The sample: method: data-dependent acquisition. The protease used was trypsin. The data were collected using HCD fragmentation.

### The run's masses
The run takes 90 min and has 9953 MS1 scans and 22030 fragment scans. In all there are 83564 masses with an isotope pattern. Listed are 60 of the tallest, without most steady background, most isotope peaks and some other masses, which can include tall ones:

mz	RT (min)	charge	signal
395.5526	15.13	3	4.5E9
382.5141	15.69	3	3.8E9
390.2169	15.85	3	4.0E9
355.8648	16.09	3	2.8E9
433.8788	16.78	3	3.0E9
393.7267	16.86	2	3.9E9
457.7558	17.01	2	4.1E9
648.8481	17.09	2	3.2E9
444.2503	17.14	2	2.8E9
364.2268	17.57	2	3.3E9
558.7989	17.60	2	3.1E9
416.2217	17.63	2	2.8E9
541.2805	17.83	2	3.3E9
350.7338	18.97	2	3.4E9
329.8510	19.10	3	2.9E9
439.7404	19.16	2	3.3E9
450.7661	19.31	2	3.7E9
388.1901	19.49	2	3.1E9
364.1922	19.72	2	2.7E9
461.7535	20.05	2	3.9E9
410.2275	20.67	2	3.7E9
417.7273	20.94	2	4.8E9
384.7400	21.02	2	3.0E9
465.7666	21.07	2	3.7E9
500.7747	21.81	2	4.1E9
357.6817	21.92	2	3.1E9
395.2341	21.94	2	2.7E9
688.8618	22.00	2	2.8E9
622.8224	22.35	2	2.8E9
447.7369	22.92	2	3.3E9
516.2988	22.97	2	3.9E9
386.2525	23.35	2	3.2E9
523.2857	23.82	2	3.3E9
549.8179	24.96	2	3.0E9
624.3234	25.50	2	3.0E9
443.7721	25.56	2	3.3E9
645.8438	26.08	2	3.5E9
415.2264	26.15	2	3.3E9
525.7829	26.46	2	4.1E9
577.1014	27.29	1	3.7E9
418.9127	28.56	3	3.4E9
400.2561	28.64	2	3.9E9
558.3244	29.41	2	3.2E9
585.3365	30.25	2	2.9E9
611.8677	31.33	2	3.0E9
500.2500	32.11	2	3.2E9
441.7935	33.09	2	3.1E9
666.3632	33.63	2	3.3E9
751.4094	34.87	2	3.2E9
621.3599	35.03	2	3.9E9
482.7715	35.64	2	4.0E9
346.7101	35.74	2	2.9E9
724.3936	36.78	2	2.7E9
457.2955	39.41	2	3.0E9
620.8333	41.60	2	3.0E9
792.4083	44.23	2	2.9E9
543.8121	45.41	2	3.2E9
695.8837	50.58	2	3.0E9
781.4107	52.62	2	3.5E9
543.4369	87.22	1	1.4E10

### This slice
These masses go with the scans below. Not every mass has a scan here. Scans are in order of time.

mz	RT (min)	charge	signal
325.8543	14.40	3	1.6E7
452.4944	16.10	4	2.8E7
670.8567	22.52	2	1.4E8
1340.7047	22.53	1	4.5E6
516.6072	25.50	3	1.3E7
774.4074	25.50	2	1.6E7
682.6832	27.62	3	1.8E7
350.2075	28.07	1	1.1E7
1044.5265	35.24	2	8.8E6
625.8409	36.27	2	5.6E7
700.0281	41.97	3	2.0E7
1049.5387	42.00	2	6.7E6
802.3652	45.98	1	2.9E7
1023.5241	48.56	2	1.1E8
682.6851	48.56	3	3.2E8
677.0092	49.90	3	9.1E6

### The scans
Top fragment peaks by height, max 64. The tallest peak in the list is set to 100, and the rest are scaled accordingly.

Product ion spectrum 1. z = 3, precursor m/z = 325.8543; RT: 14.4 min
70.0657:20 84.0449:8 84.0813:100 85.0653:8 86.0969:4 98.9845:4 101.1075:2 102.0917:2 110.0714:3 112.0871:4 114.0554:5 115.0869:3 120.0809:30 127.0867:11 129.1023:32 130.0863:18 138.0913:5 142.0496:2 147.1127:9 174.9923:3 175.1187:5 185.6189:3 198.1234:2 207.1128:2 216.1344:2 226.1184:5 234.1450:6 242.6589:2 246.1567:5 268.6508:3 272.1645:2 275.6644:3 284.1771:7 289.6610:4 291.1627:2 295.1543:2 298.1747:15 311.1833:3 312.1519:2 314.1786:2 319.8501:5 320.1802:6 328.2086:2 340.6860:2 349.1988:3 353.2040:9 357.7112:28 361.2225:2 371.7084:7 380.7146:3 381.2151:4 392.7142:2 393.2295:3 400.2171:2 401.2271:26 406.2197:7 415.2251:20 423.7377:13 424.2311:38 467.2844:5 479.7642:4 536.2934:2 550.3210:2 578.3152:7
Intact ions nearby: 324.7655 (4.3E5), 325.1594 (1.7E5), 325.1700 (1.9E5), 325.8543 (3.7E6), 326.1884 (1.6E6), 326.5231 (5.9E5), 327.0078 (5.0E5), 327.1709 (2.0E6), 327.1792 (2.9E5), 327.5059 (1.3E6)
Plausible peptides: {"(+57.02)-RRPQFSK": "70%"}
Identified fragments:
147.1127	y1
234.1450	y2
381.2151	y3
185.6189	b2^2
467.2844	b3
298.1747	b4^2
371.7084	b5^2
415.2251	b6^2
129.1023	y1-18
130.0863	y1-17
216.1344	y2-18
295.1543	y5-17^2
353.2040	b2-17
578.3152	b4-17
289.6610	b4-17^2
406.2197	b6-18^2
319.8501	precursor-18^3
320.1802	precursor-17^3
70.0657	immonium P
84.0449	immonium Q-17
84.0813	immonium K-17
101.1075	immonium K
112.0871	immonium R-17
120.0809	immonium F

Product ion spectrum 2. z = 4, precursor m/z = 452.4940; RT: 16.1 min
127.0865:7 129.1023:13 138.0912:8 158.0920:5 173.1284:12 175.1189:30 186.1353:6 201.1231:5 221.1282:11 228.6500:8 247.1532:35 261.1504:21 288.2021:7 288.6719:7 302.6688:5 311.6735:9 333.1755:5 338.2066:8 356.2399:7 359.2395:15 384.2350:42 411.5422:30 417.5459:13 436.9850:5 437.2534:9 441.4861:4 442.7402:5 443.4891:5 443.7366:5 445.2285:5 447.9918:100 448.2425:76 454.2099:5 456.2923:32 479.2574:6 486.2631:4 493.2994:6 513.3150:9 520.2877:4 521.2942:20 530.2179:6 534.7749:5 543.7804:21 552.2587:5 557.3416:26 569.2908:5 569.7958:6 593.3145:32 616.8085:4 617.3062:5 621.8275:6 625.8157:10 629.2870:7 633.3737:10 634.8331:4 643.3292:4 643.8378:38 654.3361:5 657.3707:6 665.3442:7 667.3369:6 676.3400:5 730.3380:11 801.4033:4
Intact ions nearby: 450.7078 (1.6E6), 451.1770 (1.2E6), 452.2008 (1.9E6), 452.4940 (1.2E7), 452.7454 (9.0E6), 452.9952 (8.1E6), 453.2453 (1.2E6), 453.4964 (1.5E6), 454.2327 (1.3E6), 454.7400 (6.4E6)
Plausible peptides: {"(+57.02)-RIGHTVEREDTPAIR": "40%", "RIGH(+57.02)TVEREDTPAIR": "25%"}
The doubt is over which residue is modified.
Identified fragments for the leading candidate:
175.1189	y1
288.2021	y2
359.2395	y3
456.2923	y4
228.6500	y4^2
557.3416	y5
801.4033	y7
479.2574	y8^2
543.7804	y9^2
593.3145	y10^2
643.8378	y11^2
384.2350	b3
521.2942	b4
261.1504	b4^2
311.6735	b5^2
625.8157	b10^2
417.5459	b10^3
676.3400	b11^2
158.0920	y1-17
534.7749	y9-18^2
634.8331	y11-18^2
302.6688	b5-18^2
616.8085	b10-18^2
617.3062	b10-17^2
667.3369	b11-18^2
186.1353	a1
356.2399	a3
493.2994	a4
447.9918	precursor-18^4
448.2425	precursor-17^4
173.1284	TV-28 internal
201.1231	TV internal
486.2631	TVER internal
530.2179	ERED internal

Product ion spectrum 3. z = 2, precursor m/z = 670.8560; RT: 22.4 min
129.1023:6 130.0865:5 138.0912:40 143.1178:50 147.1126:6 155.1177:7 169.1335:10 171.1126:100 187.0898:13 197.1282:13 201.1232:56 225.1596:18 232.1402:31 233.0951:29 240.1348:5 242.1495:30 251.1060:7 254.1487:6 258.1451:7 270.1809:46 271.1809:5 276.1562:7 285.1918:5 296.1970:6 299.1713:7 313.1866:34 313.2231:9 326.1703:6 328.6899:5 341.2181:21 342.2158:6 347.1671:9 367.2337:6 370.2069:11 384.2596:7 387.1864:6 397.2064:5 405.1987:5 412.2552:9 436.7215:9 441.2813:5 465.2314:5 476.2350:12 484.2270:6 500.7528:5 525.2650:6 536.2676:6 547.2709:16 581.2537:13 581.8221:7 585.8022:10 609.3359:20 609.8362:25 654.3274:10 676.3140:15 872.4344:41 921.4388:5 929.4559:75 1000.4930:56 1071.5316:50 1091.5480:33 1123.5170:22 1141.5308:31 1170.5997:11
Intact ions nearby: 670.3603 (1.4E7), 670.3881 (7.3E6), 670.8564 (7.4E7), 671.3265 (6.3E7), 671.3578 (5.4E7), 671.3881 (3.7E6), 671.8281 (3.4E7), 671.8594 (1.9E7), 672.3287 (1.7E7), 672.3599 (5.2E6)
Plausible peptides: {"VAVAAGPVEAAEEK": "99%"}
Identified fragments:
147.1126	y1
276.1562	y2
405.1987	y3
476.2350	y4
547.2709	y5
676.3140	y6
872.4344	y8
436.7215	y8^2
929.4559	y9
465.2314	y9^2
1000.4930	y10
500.7528	y10^2
1071.5316	y11
536.2676	y11^2
1170.5997	y12
585.8022	y12^2
171.1126	b2
270.1809	b3
341.2181	b4
412.2552	b5
129.1023	y1-18
130.0865	y1-17
258.1451	y2-18
387.1864	y3-18
143.1178	a2
313.2231	a4
384.2596	a5
169.1335	PV-28 internal
197.1282	PV internal
242.1495	AVA internal
254.1487	GPV internal
299.1713	VAAG internal
313.1866	AVAA internal
326.1703	PVE internal
397.2064	PVEA internal

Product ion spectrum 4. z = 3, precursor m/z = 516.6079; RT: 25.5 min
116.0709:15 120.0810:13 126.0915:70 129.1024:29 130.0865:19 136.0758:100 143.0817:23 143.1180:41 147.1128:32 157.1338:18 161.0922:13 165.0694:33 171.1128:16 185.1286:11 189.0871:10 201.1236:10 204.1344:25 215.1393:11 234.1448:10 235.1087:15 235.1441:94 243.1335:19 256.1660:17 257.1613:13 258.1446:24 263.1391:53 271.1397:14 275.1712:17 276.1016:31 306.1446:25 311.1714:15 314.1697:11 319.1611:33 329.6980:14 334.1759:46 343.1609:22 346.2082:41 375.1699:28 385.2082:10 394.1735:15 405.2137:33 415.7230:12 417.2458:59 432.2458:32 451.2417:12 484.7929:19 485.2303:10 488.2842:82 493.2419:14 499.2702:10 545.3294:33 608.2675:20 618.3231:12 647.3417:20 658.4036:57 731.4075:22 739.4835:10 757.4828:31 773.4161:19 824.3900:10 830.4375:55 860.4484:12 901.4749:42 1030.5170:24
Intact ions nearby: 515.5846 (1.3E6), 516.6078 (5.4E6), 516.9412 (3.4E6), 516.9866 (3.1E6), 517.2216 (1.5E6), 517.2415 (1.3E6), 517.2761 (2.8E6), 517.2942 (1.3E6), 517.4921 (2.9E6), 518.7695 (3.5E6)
Plausible peptides: {"VYAAIEAGDK(+42.01)AAAQK": "90%"}
Identified fragments:
147.1128	y1
275.1712	y2
346.2082	y3
417.2458	y4
488.2842	y5
329.6980	y6^2
773.4161	y7
830.4375	y8
415.7230	y8^2
901.4749	y9
451.2417	y9^2
1030.5170	y10
263.1391	b2
334.1759	b3
405.2137	b4
647.3417	b6
129.1024	y1-18
130.0865	y1-17
257.1613	y2-18
258.1446	y2-17
235.1441	a2
143.0817	AA internal
157.1338	AI-28 internal
185.1286	AI internal
215.1393	IE-28 internal
235.1087	YA internal
243.1335	IE internal
256.1660	AAI internal
271.1397	AAQ internal
306.1446	YAA internal
314.1697	AIE internal
343.1609	GDK(+42.01) internal
385.2082	AAIE internal
126.0915	immonium K(ac)-17
136.0758	immonium Y
143.1180	immonium K(ac)

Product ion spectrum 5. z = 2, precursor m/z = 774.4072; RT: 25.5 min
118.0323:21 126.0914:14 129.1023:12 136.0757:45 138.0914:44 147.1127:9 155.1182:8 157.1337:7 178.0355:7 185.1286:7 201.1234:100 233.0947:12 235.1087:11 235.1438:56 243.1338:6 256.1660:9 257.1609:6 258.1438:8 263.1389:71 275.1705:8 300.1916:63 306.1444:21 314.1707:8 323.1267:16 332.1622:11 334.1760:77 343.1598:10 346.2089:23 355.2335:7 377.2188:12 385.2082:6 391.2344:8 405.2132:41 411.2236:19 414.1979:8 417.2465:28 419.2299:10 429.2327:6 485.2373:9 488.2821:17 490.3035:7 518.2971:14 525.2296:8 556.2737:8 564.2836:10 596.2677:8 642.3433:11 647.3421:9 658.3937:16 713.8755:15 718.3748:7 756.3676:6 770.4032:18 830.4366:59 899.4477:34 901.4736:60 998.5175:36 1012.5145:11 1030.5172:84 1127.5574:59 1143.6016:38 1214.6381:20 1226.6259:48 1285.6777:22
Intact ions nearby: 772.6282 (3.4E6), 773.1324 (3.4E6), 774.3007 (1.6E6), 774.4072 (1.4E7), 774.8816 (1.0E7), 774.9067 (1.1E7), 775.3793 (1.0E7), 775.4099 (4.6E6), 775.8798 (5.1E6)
The same neutral mass as scan 4, at another charge and at about the same time. Shared peaks include scan 4's y1, y2, y3, y4, y5, y8, y9 and y10.
Plausible peptides: {"VYAAIEAGDK(+42.01)AAAQK": "90%"}
Identified fragments:
147.1127	y1
275.1705	y2
346.2089	y3
417.2465	y4
488.2821	y5
658.3937	y6
830.4366	y8
901.4736	y9
1030.5172	y10
1143.6016	y11
1214.6381	y12
1285.6777	y13
263.1389	b2
334.1760	b3
405.2132	b4
518.2971	b5
647.3421	b6
718.3748	b7
129.1023	y1-18
257.1609	y2-18
258.1438	y2-17
1012.5145	y10-18
235.1438	a2
377.2188	a4
490.3035	a5
157.1337	AI-28 internal
185.1286	AI internal
235.1087	YA internal
243.1338	IE internal
256.1660	AAI internal
306.1444	YAA internal
314.1707	AIE internal
343.1598	GDK(+42.01) internal
385.2082	AAIE internal
414.1979	AGDK(+42.01) internal
419.2299	YAAI internal
126.0914	immonium K(ac)-17
136.0757	immonium Y

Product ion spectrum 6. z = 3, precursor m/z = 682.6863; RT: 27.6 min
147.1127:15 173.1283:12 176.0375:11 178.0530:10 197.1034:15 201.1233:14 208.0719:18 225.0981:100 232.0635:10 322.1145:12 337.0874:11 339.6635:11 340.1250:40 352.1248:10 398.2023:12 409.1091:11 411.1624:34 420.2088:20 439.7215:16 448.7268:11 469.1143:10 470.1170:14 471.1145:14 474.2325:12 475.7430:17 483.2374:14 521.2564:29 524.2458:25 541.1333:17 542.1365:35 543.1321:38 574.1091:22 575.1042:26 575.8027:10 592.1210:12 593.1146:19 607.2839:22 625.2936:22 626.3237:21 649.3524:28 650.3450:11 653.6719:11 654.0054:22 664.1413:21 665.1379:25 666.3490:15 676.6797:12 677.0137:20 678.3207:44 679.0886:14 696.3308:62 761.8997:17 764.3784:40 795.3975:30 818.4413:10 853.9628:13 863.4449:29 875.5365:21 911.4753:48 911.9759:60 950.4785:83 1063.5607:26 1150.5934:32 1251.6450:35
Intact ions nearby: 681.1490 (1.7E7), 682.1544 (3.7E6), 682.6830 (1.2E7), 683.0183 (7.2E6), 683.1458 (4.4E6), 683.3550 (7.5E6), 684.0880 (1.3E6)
Plausible peptides: {"SHDALTAVTSLSVDKTSGEK": "99%"}
Identified fragments:
147.1127	y1
420.2088	y4
521.2564	y5
649.3524	y6
764.3784	y7
863.4449	y8
950.4785	y9
475.7430	y9^2
1063.5607	y10
1150.5934	y11
575.8027	y11^2
1251.6450	y12
626.3237	y12^2
761.8997	y15^2
818.4413	y16^2
853.9628	y17^2
911.4753	y18^2
653.6719	y19^3
225.0981	b2
340.1250	b3
411.1624	b4
524.2458	b5
625.2936	b6
696.3308	b7
795.3975	b8
398.2023	b8^2
448.7268	b9^2
322.1145	b3-18
607.2839	b6-18
678.3207	b7-18
339.6635	b7-18^2
439.7215	b9-18^2
483.2374	b10-18^2
197.1034	a2
676.6797	precursor-18^3
677.0137	precursor-17^3
173.1283	VT-28 internal
201.1233	VT internal
654.0054	y19^3 isotope
911.9759	y18^2 isotope

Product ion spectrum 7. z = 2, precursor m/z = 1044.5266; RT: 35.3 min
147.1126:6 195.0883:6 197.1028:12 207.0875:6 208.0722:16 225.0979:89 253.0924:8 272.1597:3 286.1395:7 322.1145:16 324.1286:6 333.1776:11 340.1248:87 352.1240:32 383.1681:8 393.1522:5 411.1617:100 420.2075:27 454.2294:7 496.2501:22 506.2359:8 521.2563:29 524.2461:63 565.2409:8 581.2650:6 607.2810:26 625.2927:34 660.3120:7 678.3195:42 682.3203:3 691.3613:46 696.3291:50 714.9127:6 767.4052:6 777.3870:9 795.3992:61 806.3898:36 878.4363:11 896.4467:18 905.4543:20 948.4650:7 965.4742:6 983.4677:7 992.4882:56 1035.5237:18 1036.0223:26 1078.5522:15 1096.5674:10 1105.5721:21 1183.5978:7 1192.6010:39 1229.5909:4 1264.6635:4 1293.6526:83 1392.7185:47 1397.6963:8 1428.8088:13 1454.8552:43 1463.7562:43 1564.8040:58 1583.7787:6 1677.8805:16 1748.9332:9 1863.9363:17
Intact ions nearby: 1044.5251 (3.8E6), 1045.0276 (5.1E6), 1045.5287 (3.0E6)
Against scan 6, this peptide measures about 42.00 Da heavier. Shared peaks include scan 6's b4, b5, b6, b7, b8, y1, y4 and y5. Moved by the same mass: scan 6's y6 to 691.3613, y7 to 806.3898, y8 to 905.4543, y9 to 992.4882, y10 to 1105.5721.
Plausible peptides: {"SHDALTAVTSLSVDK(+42.01)TSGEK": "90%"}
Identified fragments:
147.1126	y1
333.1776	y3
420.2075	y4
521.2563	y5
691.3613	y6
806.3898	y7
905.4543	y8
992.4882	y9
1105.5721	y10
1192.6010	y11
1293.6526	y12
1392.7185	y13
1463.7562	y14
1564.8040	y15
1677.8805	y16
1748.9332	y17
1863.9363	y18
225.0979	b2
340.1248	b3
411.1617	b4
524.2461	b5
625.2927	b6
696.3291	b7
795.3992	b8
896.4467	b9
1096.5674	b11
1183.5978	b12
1397.6963	b14
878.4363	b17^2
207.0875	b2-18
322.1145	b3-18
393.1522	b4-18
506.2359	b5-18
607.2810	b6-18
678.3195	b7-18
777.3870	b8-18
965.4742	b10-18
1078.5522	b11-18
197.1028	a2
383.1681	a4
496.2501	a5
767.4052	a8
1035.5237	precursor-18^2
253.0924	HD internal
272.1597	K(+42.01)T internal
286.1395	DK(+42.01) internal
324.1286	HDA internal
1036.0223	precursor-18^2 isotope

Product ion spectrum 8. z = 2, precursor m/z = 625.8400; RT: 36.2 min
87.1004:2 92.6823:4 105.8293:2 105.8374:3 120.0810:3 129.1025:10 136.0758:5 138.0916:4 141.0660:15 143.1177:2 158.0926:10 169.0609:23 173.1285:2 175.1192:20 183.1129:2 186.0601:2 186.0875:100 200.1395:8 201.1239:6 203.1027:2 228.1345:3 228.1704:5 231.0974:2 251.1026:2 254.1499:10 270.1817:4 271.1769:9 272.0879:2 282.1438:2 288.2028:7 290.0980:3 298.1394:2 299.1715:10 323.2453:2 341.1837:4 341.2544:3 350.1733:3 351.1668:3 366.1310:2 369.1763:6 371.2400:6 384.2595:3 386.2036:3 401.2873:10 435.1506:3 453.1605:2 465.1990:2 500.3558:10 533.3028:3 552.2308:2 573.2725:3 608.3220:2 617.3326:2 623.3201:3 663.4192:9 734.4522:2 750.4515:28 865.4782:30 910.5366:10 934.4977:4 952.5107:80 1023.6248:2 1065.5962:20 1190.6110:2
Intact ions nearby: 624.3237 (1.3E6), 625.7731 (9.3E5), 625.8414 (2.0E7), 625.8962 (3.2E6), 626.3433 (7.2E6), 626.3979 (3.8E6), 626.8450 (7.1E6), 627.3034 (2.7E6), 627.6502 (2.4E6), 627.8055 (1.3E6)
Plausible peptides: {"ANISDSYVLLR": "99%"}
Identified fragments:
175.1192	y1
288.2028	y2
401.2873	y3
500.3558	y4
663.4192	y5
750.4515	y6
865.4782	y7
952.5107	y8
1065.5962	y9
533.3028	y9^2
186.0875	b2
299.1715	b3
386.2036	b4
384.2595	y3-17
934.4977	y8-18
169.0609	b2-17
282.1438	b3-17
369.1763	b4-17
158.0926	a2
271.1769	a3
617.3326	precursor-17^2
173.1285	IS-28 internal
183.1129	IS-18 internal
200.1395	NI-28 internal
201.1239	IS internal
228.1345	NI internal
251.1026	SY internal
272.0879	SDS-18 internal
290.0980	SDS internal
350.1733	SYV internal
366.1310	DSY internal
453.1605	SDSY internal
465.1990	DSYV internal
136.0758	immonium Y

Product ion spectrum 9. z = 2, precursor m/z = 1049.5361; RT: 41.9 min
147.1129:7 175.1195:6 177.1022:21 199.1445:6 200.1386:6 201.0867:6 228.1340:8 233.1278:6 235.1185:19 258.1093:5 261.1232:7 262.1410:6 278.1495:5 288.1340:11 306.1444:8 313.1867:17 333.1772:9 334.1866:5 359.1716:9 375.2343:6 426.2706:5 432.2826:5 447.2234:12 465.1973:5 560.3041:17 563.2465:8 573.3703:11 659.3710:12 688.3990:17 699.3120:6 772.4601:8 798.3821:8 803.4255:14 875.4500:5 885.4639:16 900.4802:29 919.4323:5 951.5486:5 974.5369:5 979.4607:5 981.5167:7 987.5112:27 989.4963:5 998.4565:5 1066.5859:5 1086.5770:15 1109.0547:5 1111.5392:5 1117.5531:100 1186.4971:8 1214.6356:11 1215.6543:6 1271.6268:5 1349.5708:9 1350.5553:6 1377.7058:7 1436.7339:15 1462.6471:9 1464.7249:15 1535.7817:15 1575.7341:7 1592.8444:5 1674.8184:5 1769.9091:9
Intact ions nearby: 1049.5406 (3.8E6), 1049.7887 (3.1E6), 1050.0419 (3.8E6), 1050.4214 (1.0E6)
Plausible peptides: {"(+57.02)-FTAEGVQEIDYKDIATLK": "35%"}
Identified fragments:
147.1129	y1
432.2826	y4
951.5486	y8
1066.5859	y9
1592.8444	y14
306.1444	b2
563.2465	b5
919.4323	b8
288.1340	b2-18
359.1716	b3-18
177.1022	a1
278.1495	a2

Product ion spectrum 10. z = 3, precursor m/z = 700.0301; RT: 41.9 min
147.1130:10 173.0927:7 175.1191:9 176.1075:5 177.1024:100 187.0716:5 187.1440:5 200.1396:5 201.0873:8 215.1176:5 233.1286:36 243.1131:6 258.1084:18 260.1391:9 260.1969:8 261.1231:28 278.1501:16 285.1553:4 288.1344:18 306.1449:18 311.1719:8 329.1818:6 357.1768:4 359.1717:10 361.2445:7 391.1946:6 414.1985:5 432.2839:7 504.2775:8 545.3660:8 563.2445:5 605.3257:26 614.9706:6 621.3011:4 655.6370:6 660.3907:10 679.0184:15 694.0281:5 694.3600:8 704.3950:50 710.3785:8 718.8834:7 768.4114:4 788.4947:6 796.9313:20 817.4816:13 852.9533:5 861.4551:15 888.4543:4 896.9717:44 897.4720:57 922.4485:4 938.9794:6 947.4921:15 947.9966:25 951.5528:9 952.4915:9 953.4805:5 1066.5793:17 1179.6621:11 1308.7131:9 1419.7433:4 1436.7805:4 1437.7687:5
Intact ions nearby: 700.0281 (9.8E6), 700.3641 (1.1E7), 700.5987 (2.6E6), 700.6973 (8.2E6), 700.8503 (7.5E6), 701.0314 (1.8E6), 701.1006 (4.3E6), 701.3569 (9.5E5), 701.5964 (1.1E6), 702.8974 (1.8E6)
Plausible peptides: {"(+57.02)-FTAEGVQEIDYKDIATLK": "80%"}
Identified fragments:
147.1130	y1
260.1969	y2
361.2445	y3
432.2839	y4
545.3660	y5
660.3907	y6
788.4947	y7
951.5528	y8
1066.5793	y9
1179.6621	y10
1308.7131	y11
1436.7805	y12
718.8834	y12^2
768.4114	y13^2
796.9313	y14^2
861.4551	y15^2
896.9717	y16^2
947.4921	y17^2
306.1449	b2
563.2445	b5
1419.7433	y12-17
710.3785	y12-17^2
888.4543	y16-17^2
938.9794	y17-17^2
288.1344	b2-18
359.1717	b3-18
177.1024	a1
278.1501	a2
694.0281	precursor-18^3
694.3600	precursor-17^3
173.0927	TA internal
187.0716	EG internal
201.0873	AE internal
258.1084	QE internal
285.1553	GVQ internal
357.1768	VQE internal
414.1985	EGVQ internal
897.4720	y16^2 isotope
947.9966	y17^2 isotope

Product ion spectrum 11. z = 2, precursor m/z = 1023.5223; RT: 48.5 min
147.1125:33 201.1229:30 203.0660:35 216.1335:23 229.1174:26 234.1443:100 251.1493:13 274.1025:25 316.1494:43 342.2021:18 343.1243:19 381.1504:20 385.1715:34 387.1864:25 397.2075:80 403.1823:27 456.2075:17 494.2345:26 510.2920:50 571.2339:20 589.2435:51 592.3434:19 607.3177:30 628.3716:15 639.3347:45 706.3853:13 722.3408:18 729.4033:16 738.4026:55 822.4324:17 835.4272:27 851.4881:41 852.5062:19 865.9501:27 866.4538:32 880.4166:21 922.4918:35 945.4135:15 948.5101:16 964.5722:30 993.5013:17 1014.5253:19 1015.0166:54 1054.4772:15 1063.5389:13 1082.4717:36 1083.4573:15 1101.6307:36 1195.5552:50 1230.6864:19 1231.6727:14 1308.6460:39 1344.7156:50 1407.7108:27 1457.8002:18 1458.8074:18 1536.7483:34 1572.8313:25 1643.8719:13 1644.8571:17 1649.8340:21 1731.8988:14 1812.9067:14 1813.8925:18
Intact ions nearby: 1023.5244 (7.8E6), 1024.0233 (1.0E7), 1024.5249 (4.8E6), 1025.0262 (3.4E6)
Plausible peptides: {"SDLSADINEHLIVELYSK": "99%"}
Identified fragments:
147.1125	y1
234.1443	y2
397.2075	y3
510.2920	y4
639.3347	y5
738.4026	y6
851.4881	y7
964.5722	y8
1101.6307	y9
1344.7156	y11
1457.8002	y12
729.4033	y12^2
1572.8313	y13
1643.8719	y14
822.4324	y14^2
865.9501	y15^2
922.4918	y16^2
203.0660	b2
316.1494	b3
403.1823	b4
589.2435	b6
945.4135	b9
1082.4717	b10
1195.5552	b11
1308.6460	b12
1407.7108	b13
1536.7483	b14
1649.8340	b15
1812.9067	b16
216.1335	y2-18
385.1715	b4-18
456.2075	b5-18
571.2339	b6-18
1054.4772	a10
1014.5253	precursor-18^2
1015.0166	precursor-17^2
201.1229	LS internal
229.1174	DL internal
251.1493	HL internal
274.1025	SAD internal
342.2021	IVE internal
381.1504	NEH internal
387.1864	DLSA internal
494.2345	INEH internal
866.4538	y15^2 isotope
1458.8074	y12 isotope

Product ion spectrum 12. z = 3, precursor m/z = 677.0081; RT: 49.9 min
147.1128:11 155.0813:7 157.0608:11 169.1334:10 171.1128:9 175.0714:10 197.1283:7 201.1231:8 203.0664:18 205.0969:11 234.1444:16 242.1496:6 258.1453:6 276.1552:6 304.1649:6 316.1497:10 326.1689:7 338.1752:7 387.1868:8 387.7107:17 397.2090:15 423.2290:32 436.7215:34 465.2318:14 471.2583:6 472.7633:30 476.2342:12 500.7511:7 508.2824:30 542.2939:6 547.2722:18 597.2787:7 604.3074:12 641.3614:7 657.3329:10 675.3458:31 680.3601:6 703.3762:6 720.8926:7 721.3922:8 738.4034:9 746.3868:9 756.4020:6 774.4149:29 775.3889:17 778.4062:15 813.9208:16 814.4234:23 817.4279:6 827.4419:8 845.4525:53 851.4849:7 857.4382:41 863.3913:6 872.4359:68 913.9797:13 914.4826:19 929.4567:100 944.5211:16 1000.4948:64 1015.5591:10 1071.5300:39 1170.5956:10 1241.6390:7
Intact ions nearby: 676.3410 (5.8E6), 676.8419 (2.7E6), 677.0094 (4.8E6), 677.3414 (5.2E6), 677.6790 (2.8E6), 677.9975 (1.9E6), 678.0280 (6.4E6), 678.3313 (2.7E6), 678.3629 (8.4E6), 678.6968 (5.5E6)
Against scan 11, the neutral mass is about 17.03 Da lighter. The peaks in common include that scan's b2, b3, y1, y2, y3, y6 and y7. Shifted by that mass, divided by the ion's charge: that scan's y12^2 to 720.8926, y14^2 to 813.9208, y15^2 to 857.4382, y16^2 to 913.9797.
Plausible peptides: {"SDLSADIN(-17.03)EHLIVELYSK": "70%"}
Identified fragments:
147.1128	y1
234.1444	y2
397.2090	y3
738.4034	y6
851.4849	y7
720.8926	y12^2
778.4062	y13^2
813.9208	y14^2
857.4382	y15^2
913.9797	y16^2
203.0664	b2
316.1497	b3
175.0714	a2
721.3922	y12^2 isotope
814.4234	y14^2 isotope
914.4826	y16^2 isotope

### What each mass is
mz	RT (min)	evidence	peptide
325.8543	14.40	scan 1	(+57.02)-RRPQFSK (uncertain)
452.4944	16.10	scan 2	(+57.02)-RIGHTVEREDTPAIR (only a guess)
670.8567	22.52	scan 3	VAVAAGPVEAAEEK
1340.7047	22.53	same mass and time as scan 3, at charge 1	VAVAAGPVEAAEEK
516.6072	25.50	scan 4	VYAAIEAGDK(+42.01)AAAQK
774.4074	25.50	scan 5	VYAAIEAGDK(+42.01)AAAQK
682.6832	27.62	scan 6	SHDALTAVTSLSVDKTSGEK
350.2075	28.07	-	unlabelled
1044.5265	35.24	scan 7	SHDALTAVTSLSVDK(+42.01)TSGEK
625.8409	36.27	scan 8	ANISDSYVLLR
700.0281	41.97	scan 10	(+57.02)-FTAEGVQEIDYKDIATLK (uncertain)
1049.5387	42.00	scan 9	(+57.02)-FTAEGVQEIDYKDIATLK (only a guess)
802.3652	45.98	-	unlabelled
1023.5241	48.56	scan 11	SDLSADINEHLIVELYSK
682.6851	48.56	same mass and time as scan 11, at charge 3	SDLSADINEHLIVELYSK
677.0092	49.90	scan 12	SDLSADIN(-17.03)EHLIVELYSK (uncertain)